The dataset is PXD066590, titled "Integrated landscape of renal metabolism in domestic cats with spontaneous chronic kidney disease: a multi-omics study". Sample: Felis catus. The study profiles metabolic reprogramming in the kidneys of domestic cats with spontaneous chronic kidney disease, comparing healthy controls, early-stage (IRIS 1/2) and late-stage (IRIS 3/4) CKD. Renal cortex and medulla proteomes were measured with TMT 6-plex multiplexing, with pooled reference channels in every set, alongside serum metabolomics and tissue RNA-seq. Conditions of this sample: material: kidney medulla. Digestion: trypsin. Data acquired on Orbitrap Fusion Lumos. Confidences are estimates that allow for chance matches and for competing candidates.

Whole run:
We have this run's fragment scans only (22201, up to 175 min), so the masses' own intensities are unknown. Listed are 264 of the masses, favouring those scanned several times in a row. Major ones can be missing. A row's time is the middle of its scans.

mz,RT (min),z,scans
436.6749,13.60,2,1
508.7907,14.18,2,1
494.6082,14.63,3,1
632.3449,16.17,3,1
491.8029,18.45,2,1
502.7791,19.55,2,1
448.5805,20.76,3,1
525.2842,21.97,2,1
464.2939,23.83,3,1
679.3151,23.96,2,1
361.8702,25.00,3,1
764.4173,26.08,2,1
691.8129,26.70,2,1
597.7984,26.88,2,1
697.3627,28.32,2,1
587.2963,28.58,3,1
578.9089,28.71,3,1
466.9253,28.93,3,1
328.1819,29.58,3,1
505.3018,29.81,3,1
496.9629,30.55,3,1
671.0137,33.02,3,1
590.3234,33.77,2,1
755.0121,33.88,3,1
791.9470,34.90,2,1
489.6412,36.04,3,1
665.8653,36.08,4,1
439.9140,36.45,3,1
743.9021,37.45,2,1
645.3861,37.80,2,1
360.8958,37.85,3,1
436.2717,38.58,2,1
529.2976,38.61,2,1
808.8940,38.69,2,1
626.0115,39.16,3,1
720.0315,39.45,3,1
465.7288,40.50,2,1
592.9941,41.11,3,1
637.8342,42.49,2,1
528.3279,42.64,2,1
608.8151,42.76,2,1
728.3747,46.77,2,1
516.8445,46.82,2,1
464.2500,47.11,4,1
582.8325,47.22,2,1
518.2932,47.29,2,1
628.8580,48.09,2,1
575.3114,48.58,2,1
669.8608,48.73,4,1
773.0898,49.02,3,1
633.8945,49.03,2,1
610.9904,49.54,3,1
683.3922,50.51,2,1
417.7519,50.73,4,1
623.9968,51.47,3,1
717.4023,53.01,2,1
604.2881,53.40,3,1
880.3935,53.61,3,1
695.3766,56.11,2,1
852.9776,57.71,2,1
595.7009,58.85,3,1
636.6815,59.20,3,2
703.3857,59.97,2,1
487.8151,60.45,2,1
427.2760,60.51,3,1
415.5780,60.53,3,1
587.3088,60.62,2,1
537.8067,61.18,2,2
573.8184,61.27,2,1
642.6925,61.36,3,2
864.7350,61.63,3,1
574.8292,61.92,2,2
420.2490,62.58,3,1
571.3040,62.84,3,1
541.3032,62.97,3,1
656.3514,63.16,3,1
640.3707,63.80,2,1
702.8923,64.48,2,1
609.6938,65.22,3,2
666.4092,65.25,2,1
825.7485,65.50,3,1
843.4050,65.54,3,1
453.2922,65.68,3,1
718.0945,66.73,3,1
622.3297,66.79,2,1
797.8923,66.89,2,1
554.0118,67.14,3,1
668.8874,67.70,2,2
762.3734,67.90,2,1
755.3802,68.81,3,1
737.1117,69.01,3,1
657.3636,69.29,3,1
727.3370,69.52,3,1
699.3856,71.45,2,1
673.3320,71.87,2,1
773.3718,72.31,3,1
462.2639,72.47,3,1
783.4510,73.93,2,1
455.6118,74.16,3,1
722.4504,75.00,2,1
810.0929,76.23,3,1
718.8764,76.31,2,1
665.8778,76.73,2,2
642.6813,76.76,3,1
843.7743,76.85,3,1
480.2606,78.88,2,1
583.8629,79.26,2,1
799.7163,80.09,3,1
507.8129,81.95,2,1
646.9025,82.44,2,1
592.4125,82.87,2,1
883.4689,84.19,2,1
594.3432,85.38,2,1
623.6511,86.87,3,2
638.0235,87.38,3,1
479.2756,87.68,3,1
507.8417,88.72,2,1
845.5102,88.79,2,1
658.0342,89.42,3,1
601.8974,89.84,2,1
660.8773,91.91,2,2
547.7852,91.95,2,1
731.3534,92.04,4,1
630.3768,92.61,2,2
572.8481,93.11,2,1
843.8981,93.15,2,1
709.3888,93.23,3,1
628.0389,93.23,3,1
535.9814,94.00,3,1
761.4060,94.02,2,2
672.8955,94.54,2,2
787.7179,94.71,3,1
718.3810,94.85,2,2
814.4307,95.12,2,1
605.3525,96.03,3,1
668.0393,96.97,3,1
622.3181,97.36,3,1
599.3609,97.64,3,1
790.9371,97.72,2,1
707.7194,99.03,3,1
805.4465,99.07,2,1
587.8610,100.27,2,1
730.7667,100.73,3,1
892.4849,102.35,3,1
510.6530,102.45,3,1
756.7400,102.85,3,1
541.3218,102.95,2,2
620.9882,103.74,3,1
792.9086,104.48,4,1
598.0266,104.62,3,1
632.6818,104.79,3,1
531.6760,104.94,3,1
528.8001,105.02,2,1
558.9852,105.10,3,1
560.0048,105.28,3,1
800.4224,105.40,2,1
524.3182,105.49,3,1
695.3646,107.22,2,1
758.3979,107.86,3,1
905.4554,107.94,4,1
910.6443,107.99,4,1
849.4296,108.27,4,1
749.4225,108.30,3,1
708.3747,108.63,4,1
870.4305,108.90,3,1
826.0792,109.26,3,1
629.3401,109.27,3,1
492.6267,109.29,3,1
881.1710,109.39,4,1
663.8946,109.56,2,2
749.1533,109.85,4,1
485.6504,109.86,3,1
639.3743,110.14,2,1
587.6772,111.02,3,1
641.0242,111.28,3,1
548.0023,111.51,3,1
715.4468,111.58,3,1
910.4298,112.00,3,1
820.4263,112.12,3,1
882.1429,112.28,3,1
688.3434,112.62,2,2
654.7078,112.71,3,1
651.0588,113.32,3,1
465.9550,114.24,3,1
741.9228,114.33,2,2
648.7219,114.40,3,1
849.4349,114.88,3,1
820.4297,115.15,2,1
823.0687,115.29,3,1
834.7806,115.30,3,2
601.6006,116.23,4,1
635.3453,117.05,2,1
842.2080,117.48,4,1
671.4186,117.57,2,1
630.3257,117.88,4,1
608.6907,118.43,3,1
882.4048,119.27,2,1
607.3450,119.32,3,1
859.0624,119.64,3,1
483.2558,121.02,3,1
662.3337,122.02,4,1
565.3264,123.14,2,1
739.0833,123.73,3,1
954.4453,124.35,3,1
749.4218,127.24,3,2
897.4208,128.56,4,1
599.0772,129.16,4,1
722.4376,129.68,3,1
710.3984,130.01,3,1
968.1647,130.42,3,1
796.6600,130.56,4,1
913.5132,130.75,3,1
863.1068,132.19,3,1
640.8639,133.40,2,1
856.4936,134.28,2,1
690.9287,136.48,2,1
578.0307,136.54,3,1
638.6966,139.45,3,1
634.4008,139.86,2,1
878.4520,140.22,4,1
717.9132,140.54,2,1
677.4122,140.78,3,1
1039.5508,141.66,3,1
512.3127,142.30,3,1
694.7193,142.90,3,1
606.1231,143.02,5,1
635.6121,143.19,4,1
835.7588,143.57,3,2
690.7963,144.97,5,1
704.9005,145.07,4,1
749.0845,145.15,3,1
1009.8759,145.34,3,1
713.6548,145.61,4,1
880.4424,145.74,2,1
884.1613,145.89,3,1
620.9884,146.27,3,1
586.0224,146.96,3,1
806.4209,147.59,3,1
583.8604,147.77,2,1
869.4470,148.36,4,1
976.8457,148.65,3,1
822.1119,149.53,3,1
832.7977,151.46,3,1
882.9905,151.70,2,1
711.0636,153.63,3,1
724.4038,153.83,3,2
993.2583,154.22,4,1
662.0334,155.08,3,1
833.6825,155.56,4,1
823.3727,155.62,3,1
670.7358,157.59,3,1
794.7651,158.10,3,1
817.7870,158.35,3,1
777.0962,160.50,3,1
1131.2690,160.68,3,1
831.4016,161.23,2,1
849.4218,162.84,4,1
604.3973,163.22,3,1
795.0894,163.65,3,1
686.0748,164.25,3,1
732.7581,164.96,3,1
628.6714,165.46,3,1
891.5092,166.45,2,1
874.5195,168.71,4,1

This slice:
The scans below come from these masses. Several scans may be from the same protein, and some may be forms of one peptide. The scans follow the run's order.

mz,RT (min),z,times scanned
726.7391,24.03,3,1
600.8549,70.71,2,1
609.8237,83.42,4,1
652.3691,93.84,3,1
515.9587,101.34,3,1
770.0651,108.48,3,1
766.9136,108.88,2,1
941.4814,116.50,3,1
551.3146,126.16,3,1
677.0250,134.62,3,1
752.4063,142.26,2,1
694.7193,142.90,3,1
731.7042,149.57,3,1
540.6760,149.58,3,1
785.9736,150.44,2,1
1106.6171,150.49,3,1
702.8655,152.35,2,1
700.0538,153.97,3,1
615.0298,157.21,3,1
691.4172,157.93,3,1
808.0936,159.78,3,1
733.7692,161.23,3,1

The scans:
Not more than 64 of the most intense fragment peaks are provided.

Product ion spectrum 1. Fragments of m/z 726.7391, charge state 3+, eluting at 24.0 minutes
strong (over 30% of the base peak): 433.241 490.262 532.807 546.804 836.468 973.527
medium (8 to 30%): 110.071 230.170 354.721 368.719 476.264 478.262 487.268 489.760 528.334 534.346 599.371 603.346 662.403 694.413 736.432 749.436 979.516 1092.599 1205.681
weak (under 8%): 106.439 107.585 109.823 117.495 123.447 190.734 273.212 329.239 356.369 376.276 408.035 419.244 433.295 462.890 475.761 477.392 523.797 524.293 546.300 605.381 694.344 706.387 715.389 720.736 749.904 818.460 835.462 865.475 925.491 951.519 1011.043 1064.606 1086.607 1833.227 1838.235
Identified fragments: 376.276 is y1 +K(+229.16); 433.295 is y2 +G; 534.346 is y3 +T; 605.381 is y4 +A; 662.403 is y5 +G; 749.436 is y6 +S; 836.468 is y7 +S; 973.527 is y8 +H; 487.268 is y8++; 1086.607 is y9 +I; 925.491 is y16++; 329.239 is b1 +(+229.16)-V; 528.334 is b3 +AQ; 599.371 is b4 +A; 736.432 is b5 +H; 368.719 is b5++; 865.475 is b6 +E; 433.241 is b6++; 979.516 is b7 +N; 490.262 is b7++; 1092.599 is b8 +I; 546.804 is b8++; 1205.681 is b9 +I; 603.346 is b9++; 715.389 is b11++ +HS; 818.460 is y7-H2O; 478.262 is y8-H2O++; 706.387 is b11-H2O++; 749.904 is b12-H2O++; 951.519 is a7; 1064.606 is a8; 720.736 is prec-H2O+++; 110.071 is immonium H; 230.170 is whole tag
Peptide matches:
1. (+229.16)-VAQAHENIIHSSGATGK(+229.16) [99%]
Source protein: Enoyl reductase (ER) domain-containing protein (CRYZ, A0ABI7XTE9)

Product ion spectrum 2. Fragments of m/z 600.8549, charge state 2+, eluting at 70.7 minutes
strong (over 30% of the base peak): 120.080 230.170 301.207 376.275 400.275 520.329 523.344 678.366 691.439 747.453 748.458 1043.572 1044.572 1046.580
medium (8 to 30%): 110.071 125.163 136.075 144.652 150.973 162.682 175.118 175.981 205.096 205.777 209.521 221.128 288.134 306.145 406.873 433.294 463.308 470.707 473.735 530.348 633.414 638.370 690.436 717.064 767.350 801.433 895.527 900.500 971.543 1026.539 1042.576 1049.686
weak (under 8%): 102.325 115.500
Identified fragments: -
Peptide matches: none found

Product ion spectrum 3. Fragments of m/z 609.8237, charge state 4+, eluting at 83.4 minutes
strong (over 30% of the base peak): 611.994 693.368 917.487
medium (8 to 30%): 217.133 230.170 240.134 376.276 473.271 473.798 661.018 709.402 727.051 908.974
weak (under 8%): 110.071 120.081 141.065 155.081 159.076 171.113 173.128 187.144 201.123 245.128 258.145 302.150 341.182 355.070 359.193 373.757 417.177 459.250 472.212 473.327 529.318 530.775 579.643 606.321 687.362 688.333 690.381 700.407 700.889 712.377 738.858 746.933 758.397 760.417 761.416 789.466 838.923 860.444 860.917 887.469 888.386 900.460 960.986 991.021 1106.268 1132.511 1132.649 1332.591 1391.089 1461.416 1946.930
Identified fragments: 376.276 is y1 +K(+229.16); 373.757 is y4++ +TLR; 473.798 is y6++ +AE; 1132.649 is y8 +AD; 709.402 is y10++ +ER; 473.271 is y10+++; 579.643 is y13+++ +GFD; 917.487 is y14++ +P; 611.994 is y14+++; 991.021 is y15++ +F; 661.018 is y15+++; 693.368 is y16+++ +P; 727.051 is y17+++ +T; 159.076 is b2 +GT; 258.145 is b3 +V; 359.193 is b4 +T; 688.333 is b13++; 700.889 is y10-NH3++; 758.397 is y11-NH3++; 860.444 is y13-NH3++; 908.974 is y14-NH3++; 141.065 is b2-H2O; 240.134 is b3-H2O; 341.182 is b4-H2O; 155.081 is int(PG); 173.128 is int(TV-CO); 201.123 is int(TV); 217.133 is int(PF-CO); 245.128 is int(PF); 302.150 is int(FPG); 417.177 is int(PGFD); 472.212 is int(DERA); 120.081 is immonium F; 230.170 is whole tag
Peptide matches:
1. GTVTPFPGFDERADAETLRK(+229.16) [99%]
Source protein: Annexin (ANXA5, A0ABI7XV86)

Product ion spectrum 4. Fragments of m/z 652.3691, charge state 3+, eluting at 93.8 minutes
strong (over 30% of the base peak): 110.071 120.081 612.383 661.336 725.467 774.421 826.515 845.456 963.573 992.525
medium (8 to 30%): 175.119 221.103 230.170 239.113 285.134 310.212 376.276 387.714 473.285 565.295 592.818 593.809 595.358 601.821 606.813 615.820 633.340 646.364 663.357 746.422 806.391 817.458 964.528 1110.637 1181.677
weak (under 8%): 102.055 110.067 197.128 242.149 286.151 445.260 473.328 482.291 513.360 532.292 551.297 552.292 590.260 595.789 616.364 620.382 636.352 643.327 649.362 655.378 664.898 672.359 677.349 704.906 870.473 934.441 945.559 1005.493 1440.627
Identified fragments: 175.119 is y1 +R; 612.383 is y5; 725.467 is y6 +I; 826.515 is y7 +T; 963.573 is y8 +H; 482.291 is y8++; 1110.637 is y9 +F; 1181.677 is y10 +A; 445.260 is b3 +(+229.16)-GGT; 532.292 is b4 +S; 661.336 is b5 +E; 774.421 is b6 +I; 845.456 is b7 +A; 992.525 is b8 +F; 565.295 is b9++ +H; 615.820 is b10++ +T; 672.359 is b11++ +I; 286.151 is y2-NH3; 595.358 is y5-NH3; 945.559 is y8-H2O; 473.285 is y8-H2O++; 643.327 is b5-H2O; 606.813 is b10-H2O++; 663.357 is b11-H2O++; 633.340 is a5; 746.422 is a6; 817.458 is a7; 964.528 is a8; 646.364 is prec-H2O+++; 197.128 is int(PV); 221.103 is int(HT-H2O); 239.113 is int(HT); 242.149 is int(IQ); 285.134 is int(FH); 310.212 is int(IPV); 102.055 is immonium E; 110.071 is immonium H; 120.081 is immonium F; 230.170 is whole tag
Peptide matches:
1. (+229.16)-GGTSEIAFHTIPVIQR [99%]
Source protein: All-trans-retinol 13,14-reductase (RETSAT, A0ABI7W0M5)

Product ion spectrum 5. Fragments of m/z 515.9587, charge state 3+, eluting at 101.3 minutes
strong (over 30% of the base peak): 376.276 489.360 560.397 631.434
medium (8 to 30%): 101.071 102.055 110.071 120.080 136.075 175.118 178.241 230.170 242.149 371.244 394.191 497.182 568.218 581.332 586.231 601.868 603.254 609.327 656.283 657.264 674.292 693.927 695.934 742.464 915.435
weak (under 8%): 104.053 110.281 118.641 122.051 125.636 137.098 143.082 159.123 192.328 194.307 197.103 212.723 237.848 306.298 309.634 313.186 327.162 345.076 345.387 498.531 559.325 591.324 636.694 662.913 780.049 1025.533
Identified fragments: 376.276 is y1 +K(+229.16); 489.360 is y2 +L; 560.397 is y3 +A; 631.434 is y4 +A; 603.254 is b6; 674.292 is b7 +A; 915.435 is b9 +LQ; 742.464 is y5-NH3; 586.231 is b6-NH3; 656.283 is b7-H2O; 657.264 is b7-NH3; 101.071 is a1; 143.082 is int(AA); 242.149 is int(LQ); 313.186 is int(ALQ); 104.053 is immonium M; 230.170 is whole tag
Peptide matches:
1. QGNMTAALQAALK(+229.16) [99%]
Source protein: Actin-related protein 2/3 complex subunit 5 (ARPC5, A0ABI7WD71)

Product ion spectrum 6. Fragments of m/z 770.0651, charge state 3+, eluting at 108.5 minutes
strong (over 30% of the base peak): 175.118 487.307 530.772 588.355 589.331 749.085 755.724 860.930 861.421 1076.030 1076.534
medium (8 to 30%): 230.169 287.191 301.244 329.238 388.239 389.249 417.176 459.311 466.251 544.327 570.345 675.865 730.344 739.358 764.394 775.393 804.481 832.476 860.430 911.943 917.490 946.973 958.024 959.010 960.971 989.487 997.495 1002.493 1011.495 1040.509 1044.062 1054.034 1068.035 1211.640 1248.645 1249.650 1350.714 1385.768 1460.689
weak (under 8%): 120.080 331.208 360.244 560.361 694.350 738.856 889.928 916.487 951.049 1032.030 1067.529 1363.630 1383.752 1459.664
Identified fragments: 175.118 is y1 +R; 389.249 is y3 +TL; 589.331 is y5 +AE; 775.393 is y7 +AD; 466.251 is y8++ +R; 530.772 is y9++ +E; 738.856 is y13++; 960.971 is y17++; 1011.495 is y18++ +T; 287.191 is b1 +(+229.16)-G; 388.239 is b2 +T; 487.307 is b3 +V; 588.355 is b4 +T; 832.476 is b6 +PF; 1248.645 is b10; 860.430 is b14++; 1067.529 is b18++; 730.344 is y13-NH3++; 570.345 is b4-H2O; 360.244 is a2; 459.311 is a3; 560.361 is a4; 804.481 is a6; 764.394 is prec-NH3+++; 417.176 is int(PGFD); 120.080 is immonium F; 230.169 is whole tag; 1068.035 is b18++ isotope; 1249.650 is b10 isotope
Peptide matches:
1. (+229.16)-GTVTPFPGFDERADAETLR [99%]
Source protein: Annexin (ANXA5, A0ABI7XV86)

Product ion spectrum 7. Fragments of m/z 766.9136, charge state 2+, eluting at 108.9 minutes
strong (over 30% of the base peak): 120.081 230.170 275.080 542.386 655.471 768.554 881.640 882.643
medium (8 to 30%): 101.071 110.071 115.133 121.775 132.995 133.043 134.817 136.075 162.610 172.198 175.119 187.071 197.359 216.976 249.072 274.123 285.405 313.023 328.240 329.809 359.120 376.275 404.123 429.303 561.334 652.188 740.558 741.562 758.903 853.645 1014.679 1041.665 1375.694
Identified fragments: 249.072 is y2 +DD; 652.188 is y6; 429.303 is b2 +K(+229.16)A; 542.386 is b3 +L; 655.471 is b4 +L; 768.554 is b5 +L; 881.640 is b6 +L; 1041.665 is b7 +C(+57.02); 740.558 is a5; 853.645 is a6; 275.080 is int(C(+57.02)GG); 359.120 is int(GGED); 404.123 is int(C(+57.02)GGE); 133.043 is immonium C(cam); 230.170 is whole tag
Peptide matches:
1. K(+229.16)ALLLLC(+57.02)GGEDD [90%]
Source protein: Annexin (ANXA5, A0ABI7XV86)

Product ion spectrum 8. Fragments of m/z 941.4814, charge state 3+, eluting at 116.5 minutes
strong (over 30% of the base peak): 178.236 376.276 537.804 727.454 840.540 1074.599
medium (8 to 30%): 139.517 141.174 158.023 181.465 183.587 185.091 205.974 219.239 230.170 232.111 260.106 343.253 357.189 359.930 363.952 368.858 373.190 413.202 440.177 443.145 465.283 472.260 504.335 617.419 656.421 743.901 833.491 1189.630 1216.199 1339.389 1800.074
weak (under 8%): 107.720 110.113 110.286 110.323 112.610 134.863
Identified fragments: -
Peptide matches: none found

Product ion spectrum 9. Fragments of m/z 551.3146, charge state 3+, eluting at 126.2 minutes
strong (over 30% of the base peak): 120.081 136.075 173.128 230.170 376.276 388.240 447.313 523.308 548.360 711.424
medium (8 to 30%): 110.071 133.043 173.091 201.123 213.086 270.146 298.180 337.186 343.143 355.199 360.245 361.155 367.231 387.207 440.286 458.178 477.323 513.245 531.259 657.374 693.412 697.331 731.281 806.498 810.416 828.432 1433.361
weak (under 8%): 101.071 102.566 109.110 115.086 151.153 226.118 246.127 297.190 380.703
Identified fragments: 376.276 is y1 +K(+229.16); 447.313 is y2 +A; 548.360 is y3 +T; 711.424 is y4 +Y; 201.123 is b2 +SL; 361.155 is b3 +C(+57.02); 531.259 is b5 +LG; 828.432 is b8 +PSL; 693.412 is y4-H2O; 806.498 is y5-H2O; 343.143 is b3-H2O; 513.245 is b5-H2O; 697.331 is b7-H2O; 810.416 is b8-H2O; 173.128 is a2; 173.091 is int(TA); 355.199 is int(LGPS); 387.207 is int(LC(+57.02)L); 133.043 is immonium C(cam); 136.075 is immonium Y; 230.170 is whole tag
Peptide matches:
1. SLC(+57.02)LGPSLIYTAK(+229.16) [99%]
Source protein: Succinate dehydrogenase cytochrome b560 subunit, mitochondrial (SDHC, A0ABI7XSM6)

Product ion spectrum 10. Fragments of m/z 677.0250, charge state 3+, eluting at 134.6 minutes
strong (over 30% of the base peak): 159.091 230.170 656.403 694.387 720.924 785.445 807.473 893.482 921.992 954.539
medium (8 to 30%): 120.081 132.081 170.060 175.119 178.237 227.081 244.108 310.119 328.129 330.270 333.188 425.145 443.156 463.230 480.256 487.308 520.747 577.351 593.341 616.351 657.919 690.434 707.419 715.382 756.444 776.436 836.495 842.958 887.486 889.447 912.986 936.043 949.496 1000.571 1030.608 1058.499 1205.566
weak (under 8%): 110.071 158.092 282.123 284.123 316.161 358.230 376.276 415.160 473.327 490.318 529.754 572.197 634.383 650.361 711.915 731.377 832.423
Identified fragments: 175.119 is y1 +R; 333.188 is y3 +GT; 480.256 is y4 +F; 593.341 is y5 +I; 694.387 is y6 +T; 807.473 is y7 +I; 954.539 is y8 +F; 656.403 is y9++ +K(+229.16); 720.924 is y10++ +E; 785.445 is y11++ +E; 842.958 is y12++ +D; 893.482 is y13++ +T; 921.992 is y14++ +G; 244.108 is b2 +WG; 158.092 is y1-NH3; 316.161 is y3-NH3; 463.230 is y4-NH3; 711.915 is y10-H2O++; 776.436 is y11-H2O++; 912.986 is y14-H2O++; 1058.499 is b7-NH3; 529.754 is b7-NH3++; 1205.566 is b8-NH3; 487.308 is int(EK(+229.16)); 616.351 is int(EEK(+229.16)); 731.377 is int(DEEK(+229.16)); 120.081 is immonium F; 159.091 is immonium W; 230.170 is whole tag
Peptide matches:
1. WGTDEEK(+229.16)FITIFGTR [99%]
Source protein: Annexin (ANXA5, A0ABI7XV86)

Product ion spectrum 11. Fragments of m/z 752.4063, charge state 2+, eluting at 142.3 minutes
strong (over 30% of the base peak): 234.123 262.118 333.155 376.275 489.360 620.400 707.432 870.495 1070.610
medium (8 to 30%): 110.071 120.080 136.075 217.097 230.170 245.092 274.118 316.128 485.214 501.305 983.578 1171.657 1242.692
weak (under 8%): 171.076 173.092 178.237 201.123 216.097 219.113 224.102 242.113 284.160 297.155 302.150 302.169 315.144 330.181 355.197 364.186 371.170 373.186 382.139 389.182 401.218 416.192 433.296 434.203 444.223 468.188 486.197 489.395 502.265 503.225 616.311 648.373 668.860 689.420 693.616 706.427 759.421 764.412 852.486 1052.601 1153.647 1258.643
Identified fragments: 376.275 is y1 +K(+229.16); 489.360 is y2 +I; 620.400 is y3 +M; 707.432 is y4 +S; 870.495 is y5 +Y; 983.578 is y6 +L; 1070.610 is y7 +S; 1171.657 is y8 +T; 1242.692 is y9 +A; 262.118 is b2 +NF; 333.155 is b3 +A; 434.203 is b4 +T; 689.420 is y4-H2O; 852.486 is y5-H2O; 1052.601 is y7-H2O; 1153.647 is y8-H2O; 245.092 is b2-NH3; 315.144 is b3-H2O; 316.128 is b3-NH3; 416.192 is b4-H2O; 503.225 is b5-H2O; 616.311 is b6-H2O; 234.123 is a2; 173.092 is int(AT); 201.123 is int(SL); 219.113 is int(FA); 284.160 is int(TSL-H2O); 302.169 is int(TSL); 364.186 is int(SLY); 382.139 is int(YSM); 120.080 is immonium F; 136.075 is immonium Y; 230.170 is whole tag
Peptide matches:
1. NFATSLYSMIK(+229.16) [99%]
Source protein: Annexin (ANXA5, A0ABI7XV86)

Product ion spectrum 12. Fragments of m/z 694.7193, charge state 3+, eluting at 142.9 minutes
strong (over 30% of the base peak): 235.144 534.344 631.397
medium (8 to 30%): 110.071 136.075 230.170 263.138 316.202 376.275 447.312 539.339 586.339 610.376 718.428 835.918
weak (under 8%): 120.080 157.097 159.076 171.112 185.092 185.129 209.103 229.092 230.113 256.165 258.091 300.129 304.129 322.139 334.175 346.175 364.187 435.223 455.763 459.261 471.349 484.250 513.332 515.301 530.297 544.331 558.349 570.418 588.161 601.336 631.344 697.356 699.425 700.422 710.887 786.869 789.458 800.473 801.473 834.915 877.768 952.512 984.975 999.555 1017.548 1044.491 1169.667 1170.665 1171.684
Identified fragments: 376.275 is y1 +K(+229.16); 447.312 is y2 +A; 534.344 is y3 +S; 631.397 is y4 +P; 316.202 is y4++; 718.428 is y5 +S; 789.458 is y6 +A; 1017.548 is y9 +GGN; 601.336 is y11++ +AL; 263.138 is b2 +YV; 334.175 is b3 +A; 697.356 is b6 +SYL; 952.512 is b9 +LAA; 700.422 is y5-H2O; 235.144 is a2; 157.097 is int(SP-CO); 159.076 is int(AS); 171.112 is int(VA); 185.092 is int(SP); 185.129 is int(LA); 229.092 is int(GGN); 256.165 is int(LAA); 300.129 is int(GGNA); 304.129 is int(ASY-H2O); 322.139 is int(ASY); 346.175 is int(SYL-H2O); 364.187 is int(SYL); 435.223 is int(ASYL); 136.075 is immonium Y; 230.170 is whole tag
Peptide matches:
1. YVASYLLAALGGNASPSAK(+229.16) [99%]
Source protein: Large ribosomal subunit protein P2 (RPLP2, A0ABI7W5G5)

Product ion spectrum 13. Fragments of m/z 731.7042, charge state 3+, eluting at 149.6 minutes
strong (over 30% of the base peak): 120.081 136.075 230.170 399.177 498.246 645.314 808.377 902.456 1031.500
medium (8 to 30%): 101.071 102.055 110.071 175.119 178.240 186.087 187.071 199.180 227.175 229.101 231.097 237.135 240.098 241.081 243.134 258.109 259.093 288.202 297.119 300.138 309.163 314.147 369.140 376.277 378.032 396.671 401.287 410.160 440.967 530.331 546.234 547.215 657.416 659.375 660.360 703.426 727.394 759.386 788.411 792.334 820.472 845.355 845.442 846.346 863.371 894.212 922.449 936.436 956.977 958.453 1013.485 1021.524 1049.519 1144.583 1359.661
Identified fragments: 175.119 is y1 +R; 288.202 is y2 +L; 401.287 is y3 +L; 530.331 is y4 +E; 659.375 is y5 +E; 788.411 is y6 +E; 845.442 is y7 +G; 902.456 is y8 +G; 1031.500 is y9 +E; 1144.583 is y10 +L; 399.177 is b3 +NFH; 498.246 is b4 +V; 645.314 is b5 +F; 808.377 is b6 +Y; 936.436 is b7 +Q; 1049.519 is b8 +L; 1013.485 is y9-H2O; 1021.524 is a8; 187.071 is int(EG); 199.180 is int(LL-CO); 227.175 is int(LL); 231.097 is int(EE-CO); 237.135 is int(HV); 241.081 is int(EE-H2O); 243.134 is int(LE); 259.093 is int(EE); 101.071 is immonium Q; 102.055 is immonium E; 110.071 is immonium H; 120.081 is immonium F; 136.075 is immonium Y
Peptide matches:
1. NFHVFYQLLEGGEEELLR [99%]
Source protein: Myosin IC (MYO1C, A0ABI8ALD7)

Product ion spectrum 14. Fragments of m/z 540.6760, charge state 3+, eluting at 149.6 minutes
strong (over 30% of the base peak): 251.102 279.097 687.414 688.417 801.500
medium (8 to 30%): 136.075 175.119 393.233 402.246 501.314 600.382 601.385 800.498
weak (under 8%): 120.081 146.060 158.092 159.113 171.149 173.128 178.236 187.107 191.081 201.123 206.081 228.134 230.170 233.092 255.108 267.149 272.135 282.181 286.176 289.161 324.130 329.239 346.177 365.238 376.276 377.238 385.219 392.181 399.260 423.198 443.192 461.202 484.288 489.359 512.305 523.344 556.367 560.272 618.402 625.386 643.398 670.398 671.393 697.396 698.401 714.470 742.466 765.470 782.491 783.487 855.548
Identified fragments: 376.276 is y1 +K(+229.16); 489.359 is y2 +L; 618.402 is y3 +E; 765.470 is y4 +F; 329.239 is b1 +(+229.16)-V; 556.367 is b3 +LN; 643.398 is b4 +S; 742.466 is b5 +V; 855.548 is b6 +L; 625.386 is b4-H2O; 714.470 is a5; 120.081 is immonium F; 230.170 is whole tag
Peptide matches:
1. (+229.16)-VLNSVLFELK(+229.16) [90%]
Source protein: Angiotensinogen (AGT, A0ABI7XUA2)

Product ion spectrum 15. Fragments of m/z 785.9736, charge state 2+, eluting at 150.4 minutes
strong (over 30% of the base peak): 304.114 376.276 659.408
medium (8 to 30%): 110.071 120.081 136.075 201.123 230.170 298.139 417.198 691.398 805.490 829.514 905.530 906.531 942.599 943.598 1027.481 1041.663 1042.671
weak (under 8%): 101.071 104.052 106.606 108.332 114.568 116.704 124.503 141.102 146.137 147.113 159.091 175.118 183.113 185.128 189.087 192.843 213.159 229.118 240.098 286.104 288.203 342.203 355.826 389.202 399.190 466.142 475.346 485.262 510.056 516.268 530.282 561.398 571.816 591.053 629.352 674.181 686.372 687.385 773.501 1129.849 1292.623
Identified fragments: 376.276 is y1 +K(+229.16); 659.408 is y3 +PW; 829.514 is y5 +GL; 942.599 is y6 +L; 1041.663 is y7 +V; 189.087 is b2 +TS; 304.114 is b3 +D; 417.198 is b4 +L; 530.282 is b5 +I; 629.352 is b6 +V; 286.104 is b3-H2O; 399.190 is b4-H2O; 389.202 is a4; 201.123 is int(DL-CO); 213.159 is int(IV); 229.118 is int(DL); 342.203 is int(DLI); 159.091 is immonium W; 230.170 is whole tag
Peptide matches:
1. TSDLIVLGLPWK(+229.16) [99%]
Source protein: TAR DNA-binding protein 43 (TARDBP, A0ABI8AKF2)

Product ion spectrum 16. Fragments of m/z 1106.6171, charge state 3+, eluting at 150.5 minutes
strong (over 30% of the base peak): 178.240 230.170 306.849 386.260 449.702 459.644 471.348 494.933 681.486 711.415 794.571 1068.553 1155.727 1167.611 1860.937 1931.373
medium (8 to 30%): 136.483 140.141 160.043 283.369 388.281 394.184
Identified fragments: 711.415 is y4; 1068.553 is y8; 1167.611 is y9 +V; 471.348 is b2 +IK(+229.16); 681.486 is b4 +PL; 794.571 is b5 +L; 1155.727 is b8 +PYT; 230.170 is whole tag
Peptide matches:
1. IK(+229.16)PLLPYTPGSDVAGVIEAVGDNASTFK(+229.16) [90%]
Source protein: Enoyl reductase (ER) domain-containing protein (CRYZ, A0ABI7XTE9)

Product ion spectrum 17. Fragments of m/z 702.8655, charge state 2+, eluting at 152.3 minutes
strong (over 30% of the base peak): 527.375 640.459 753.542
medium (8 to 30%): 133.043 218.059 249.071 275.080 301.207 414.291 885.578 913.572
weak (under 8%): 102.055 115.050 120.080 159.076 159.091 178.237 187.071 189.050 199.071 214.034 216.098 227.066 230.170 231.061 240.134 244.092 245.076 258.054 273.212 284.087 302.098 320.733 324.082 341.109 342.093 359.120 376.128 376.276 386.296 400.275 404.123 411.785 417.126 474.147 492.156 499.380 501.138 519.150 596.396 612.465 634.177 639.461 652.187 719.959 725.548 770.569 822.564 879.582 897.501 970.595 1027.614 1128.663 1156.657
Against scan 7, the neutral mass is about 128.10 Da lighter. Shared peaks include scan 7's y2 and y6. Moved by the same mass: that scan's b2 to 301.207 (b1 here), b3 to 414.291 (b2 here), b4 to 527.375 (b3 here), b5 to 640.459 (b4 here), b6 to 753.542 (b5 here).
Identified fragments: 249.071 is y2 +DD; 492.156 is y5 +GGE; 652.187 is y6 +C(+57.02); 301.207 is b1 +(+229.16)-A; 414.291 is b2 +L; 527.375 is b3 +L; 640.459 is b4 +L; 753.542 is b5 +L; 913.572 is b6 +C(+57.02); 970.595 is b7 +G; 1027.614 is b8 +G; 1156.657 is b9 +E; 231.061 is y2-H2O; 417.126 is y4-H2O; 474.147 is y5-H2O; 634.177 is y6-H2O; 273.212 is a1; 386.296 is a2; 499.380 is a3; 612.465 is a4; 725.548 is a5; 885.578 is a6; 1128.663 is a9; 115.050 is int(GG); 159.076 is int(GE-CO); 187.071 is int(GE); 218.059 is int(C(+57.02)G); 227.066 is int(ED-H2O); 244.092 is int(GGE); 245.076 is int(ED); 275.080 is int(C(+57.02)GG); 284.087 is int(GED-H2O); 302.098 is int(GED); 359.120 is int(GGED); 404.123 is int(C(+57.02)GGE); 102.055 is immonium E; 133.043 is immonium C(cam); 230.170 is whole tag
Peptide matches:
1. (+229.16)-ALLLLC(+57.02)GGEDD [99%]
Source protein: Annexin (ANXA5, A0ABI7XV86)

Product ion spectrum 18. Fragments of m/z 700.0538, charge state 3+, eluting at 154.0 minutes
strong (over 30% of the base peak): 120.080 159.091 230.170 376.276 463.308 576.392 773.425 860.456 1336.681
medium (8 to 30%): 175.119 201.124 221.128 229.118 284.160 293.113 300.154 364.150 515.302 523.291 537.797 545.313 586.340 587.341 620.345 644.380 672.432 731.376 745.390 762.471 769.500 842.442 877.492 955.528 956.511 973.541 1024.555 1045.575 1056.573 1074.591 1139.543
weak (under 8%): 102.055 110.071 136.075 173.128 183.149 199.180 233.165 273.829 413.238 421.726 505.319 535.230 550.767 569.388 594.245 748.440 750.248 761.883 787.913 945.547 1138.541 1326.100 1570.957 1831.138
Identified fragments: 376.276 is y1 +K(+229.16); 463.308 is y2 +S; 576.392 is y3 +I; 762.471 is y4 +W; 877.492 is y5 +D; 545.313 is b3 +(+229.16)-VES; 644.380 is b4 +V; 773.425 is b5 +E; 860.456 is b6 +S; 973.541 is b7 +L; 1074.591 is b8 +T; 1336.681 is b10 +FD; 842.442 is b6-H2O; 955.528 is b7-H2O; 1056.573 is b8-H2O; 945.547 is a7; 173.128 is int(SL-CO); 201.124 is int(SL); 229.118 is int(VE); 364.150 is int(TFD); 102.055 is immonium E; 120.080 is immonium F; 159.091 is immonium W; 230.170 is whole tag
Peptide matches:
1. (+229.16)-VESVESLTFDWISK(+229.16) [99%]
Source protein: EGF-like domain-containing protein (LRP2, A0ABI8A380)

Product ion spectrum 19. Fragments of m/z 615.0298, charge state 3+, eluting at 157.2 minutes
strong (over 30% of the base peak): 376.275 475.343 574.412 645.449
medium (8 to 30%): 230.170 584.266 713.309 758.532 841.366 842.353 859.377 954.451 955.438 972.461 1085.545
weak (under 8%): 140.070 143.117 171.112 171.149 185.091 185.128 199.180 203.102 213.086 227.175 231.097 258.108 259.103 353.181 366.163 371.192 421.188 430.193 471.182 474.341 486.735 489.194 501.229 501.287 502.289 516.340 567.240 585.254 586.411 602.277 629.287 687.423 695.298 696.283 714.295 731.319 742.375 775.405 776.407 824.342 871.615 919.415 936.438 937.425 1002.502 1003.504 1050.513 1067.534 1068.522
Identified fragments: 376.275 is y1 +K(+229.16); 475.343 is y2 +V; 574.412 is y3 +V; 645.449 is y4 +A; 758.532 is y5 +L; 871.615 is y6 +L; 231.097 is b2 +ET; 489.194 is b5 +SGN; 602.277 is b6 +L; 731.319 is b7 +E; 859.377 is b8 +Q; 972.461 is b9 +L; 1085.545 is b10 +L; 213.086 is b2-H2O; 471.182 is b5-H2O; 584.266 is b6-H2O; 585.254 is b6-NH3; 713.309 is b7-H2O; 714.295 is b7-NH3; 841.366 is b8-H2O; 842.353 is b8-NH3; 954.451 is b9-H2O; 955.438 is b9-NH3; 1067.534 is b10-H2O; 1068.522 is b10-NH3; 203.102 is a2; 143.117 is int(AV-CO); 171.112 is int(AV); 185.128 is int(LA); 199.180 is int(LL-CO); 227.175 is int(LL); 258.108 is int(EQ); 259.103 is int(SGN); 353.181 is int(LEQ-H2O); 371.192 is int(LEQ); 230.170 is whole tag
Peptide matches:
1. ETSGNLEQLLLAVVK(+229.16) [99%]
Source protein: Annexin (ANXA5, A0ABI7XV86)

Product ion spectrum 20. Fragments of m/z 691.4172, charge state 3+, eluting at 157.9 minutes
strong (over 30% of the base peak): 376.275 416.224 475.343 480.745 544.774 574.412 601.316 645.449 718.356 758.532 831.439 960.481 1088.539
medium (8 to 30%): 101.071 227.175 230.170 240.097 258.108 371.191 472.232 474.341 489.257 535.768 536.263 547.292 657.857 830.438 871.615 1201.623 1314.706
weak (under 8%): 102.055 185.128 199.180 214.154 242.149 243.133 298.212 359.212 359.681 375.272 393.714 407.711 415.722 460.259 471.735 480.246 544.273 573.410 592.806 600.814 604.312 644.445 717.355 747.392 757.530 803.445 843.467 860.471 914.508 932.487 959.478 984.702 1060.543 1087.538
Relative to scan 19, this peptide measures about 229.16 Da heavier. Shared peaks include that scan's y1, y2, y3, y4, y5 and y6. Moved by the same mass: scan 19's b2 to 460.259, b5 to 718.356, b6 to 831.439, b7 to 960.481, b8 to 1088.539.
Identified fragments: 376.275 is y1 +K(+229.16); 475.343 is y2 +V; 574.412 is y3 +V; 645.449 is y4 +A; 758.532 is y5 +L; 871.615 is y6 +L; 984.702 is y7 +L; 359.212 is b1 +(+229.16)-E; 460.259 is b2 +T; 547.292 is b3 +S; 604.312 is b4 +G; 718.356 is b5 +N; 831.439 is b6 +L; 960.481 is b7 +E; 1088.539 is b8 +Q; 1201.623 is b9 +L; 1314.706 is b10 +L; 803.445 is a6; 932.487 is a7; 1060.543 is a8; 185.128 is int(LA); 199.180 is int(LL-CO); 214.154 is int(QL-CO); 227.175 is int(LL); 240.097 is int(EQ-H2O); 242.149 is int(QL); 243.133 is int(LE); 258.108 is int(EQ); 298.212 is int(LLA); 371.191 is int(LEQ); 101.071 is immonium Q; 102.055 is immonium E; 230.170 is whole tag
Peptide matches:
1. (+229.16)-ETSGNLEQLLLAVVK(+229.16) [99%]
Source protein: Annexin (ANXA5, A0ABI7XV86)

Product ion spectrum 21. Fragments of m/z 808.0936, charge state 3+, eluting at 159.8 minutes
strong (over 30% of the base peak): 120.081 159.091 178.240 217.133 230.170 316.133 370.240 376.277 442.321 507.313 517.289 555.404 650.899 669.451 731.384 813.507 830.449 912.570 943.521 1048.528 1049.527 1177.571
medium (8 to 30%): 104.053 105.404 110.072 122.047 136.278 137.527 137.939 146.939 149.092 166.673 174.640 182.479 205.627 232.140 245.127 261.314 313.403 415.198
Identified fragments: 232.140 is y2 +GR; 517.289 is y4 +WV; 731.384 is y6 +VD; 830.449 is y7 +V; 1048.528 is y9 +SM; 1177.571 is y10 +E; 442.321 is b2 +(+229.16)-VL; 555.404 is b3 +L; 669.451 is b4 +N; 813.507 is b6 +SG; 912.570 is b7 +V; 104.053 is immonium M; 159.091 is immonium W; 230.170 is whole tag; 1049.527 is y9 isotope
Peptide matches:
1. (+229.16)-VLLNSGVTMTESMVVDWVGR [99%]
Source protein: EGF-like domain-containing protein (LRP2, A0ABI8A380)

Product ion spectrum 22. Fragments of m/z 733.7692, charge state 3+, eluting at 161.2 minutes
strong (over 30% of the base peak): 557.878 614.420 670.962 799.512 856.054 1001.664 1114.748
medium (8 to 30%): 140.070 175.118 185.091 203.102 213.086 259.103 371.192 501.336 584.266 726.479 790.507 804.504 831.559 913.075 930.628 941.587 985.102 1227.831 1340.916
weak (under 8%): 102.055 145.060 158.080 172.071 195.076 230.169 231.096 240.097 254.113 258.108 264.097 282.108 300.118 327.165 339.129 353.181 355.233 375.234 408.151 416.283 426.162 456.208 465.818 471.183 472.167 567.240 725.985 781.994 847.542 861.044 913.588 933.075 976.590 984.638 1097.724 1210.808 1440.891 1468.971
Compared with scan 19, this peptide measures about 356.22 Da heavier. Shared peaks include that scan's b2. Moved by the same mass: that scan's y2 to 831.559 (y5 here), y3 to 930.628 (y6 here), y4 to 1001.664 (y7 here), y5 to 1114.748 (y8 here), y6 to 1227.831 (y9 here).
Identified fragments: 175.118 is y1 +R; 375.234 is y3 +SI; 831.559 is y5 +VK(+229.16); 416.283 is y5++; 930.628 is y6 +V; 465.818 is y6++; 1001.664 is y7 +A; 501.336 is y7++; 1114.748 is y8 +L; 557.878 is y8++; 1227.831 is y9 +L; 614.420 is y9++; 1340.916 is y10 +L; 670.962 is y10++; 1468.971 is y11 +Q; 799.512 is y12++ +E; 856.054 is y13++ +L; 913.075 is y14++ +N; 941.587 is y15++ +G; 985.102 is y16++ +S; 231.096 is b2 +ET; 984.638 is y7-NH3; 1097.724 is y8-NH3; 1210.808 is y9-NH3; 725.985 is y11-H2O++; 726.479 is y11-NH3++; 790.507 is y12-H2O++; 847.542 is y13-NH3++; 933.075 is y15-NH3++; 976.590 is y16-NH3++; 213.086 is b2-H2O; 300.118 is b3-H2O; 471.183 is b5-H2O; 472.167 is b5-NH3; 584.266 is b6-H2O; 102.055 is a1; 203.102 is a2; 145.060 is int(SG); 172.071 is int(GN); 240.097 is int(EQ-H2O); 258.108 is int(EQ); 259.103 is int(SGN); 353.181 is int(LEQ-H2O); 355.233 is int(QLL); 371.192 is int(LEQ); 230.169 is whole tag
Peptide matches:
1. ETSGNLEQLLLAVVK(+229.16)SIR [99%]
Source protein: Annexin (ANXA5, A0ABI7XV86)

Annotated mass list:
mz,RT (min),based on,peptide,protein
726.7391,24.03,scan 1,(+229.16)-VAQAHENIIHSSGATGK(+229.16),CRYZ
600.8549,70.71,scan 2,unlabelled,-
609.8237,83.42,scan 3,GTVTPFPGFDERADAETLRK(+229.16),ANXA5
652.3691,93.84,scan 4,(+229.16)-GGTSEIAFHTIPVIQR,RETSAT
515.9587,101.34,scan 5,QGNMTAALQAALK(+229.16),ARPC5
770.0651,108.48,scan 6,(+229.16)-GTVTPFPGFDERADAETLR,ANXA5
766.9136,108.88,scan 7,K(+229.16)ALLLLC(+57.02)GGEDD,ANXA5
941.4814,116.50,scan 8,unlabelled,-
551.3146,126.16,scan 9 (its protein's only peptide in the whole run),SLC(+57.02)LGPSLIYTAK(+229.16),SDHC (rests on one peptide)
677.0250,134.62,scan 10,WGTDEEK(+229.16)FITIFGTR,ANXA5
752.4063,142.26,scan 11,NFATSLYSMIK(+229.16),ANXA5
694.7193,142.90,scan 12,YVASYLLAALGGNASPSAK(+229.16),RPLP2
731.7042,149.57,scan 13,NFHVFYQLLEGGEEELLR,MYO1C
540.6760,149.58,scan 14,(+229.16)-VLNSVLFELK(+229.16),AGT
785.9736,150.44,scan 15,TSDLIVLGLPWK(+229.16),TARDBP
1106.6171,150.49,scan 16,IK(+229.16)PLLPYTPGSDVAGVIEAVGDNASTFK(+229.16),CRYZ
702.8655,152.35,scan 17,(+229.16)-ALLLLC(+57.02)GGEDD,ANXA5
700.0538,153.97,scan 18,(+229.16)-VESVESLTFDWISK(+229.16),LRP2
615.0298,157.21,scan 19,ETSGNLEQLLLAVVK(+229.16),ANXA5
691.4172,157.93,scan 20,(+229.16)-ETSGNLEQLLLAVVK(+229.16),ANXA5
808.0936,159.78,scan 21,(+229.16)-VLLNSGVTMTESMVVDWVGR,LRP2
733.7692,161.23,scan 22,ETSGNLEQLLLAVVK(+229.16)SIR,ANXA5

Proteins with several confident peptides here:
- Scans 1 and 16: 2 peptides of Enoyl reductase (ER) domain-containing protein (CRYZ, A0ABI7XTE9). These scans cover residues 82-109 and 329-345 of its 351 residues.
- Scans 3, 6, 7, 10, 11, 17, 19, 20 and 22: 8 peptides of Annexin (ANXA5, A0ABI7XV86). These scans cover residues 9-28, 189-203, 230-247, 293-303 and 312-323 of its 323 residues.
- Scans 18 and 21: 2 peptides of EGF-like domain-containing protein (LRP2, A0ABI8A380). These scans cover residues 781-794 and 1505-1524 of its 4651 residues.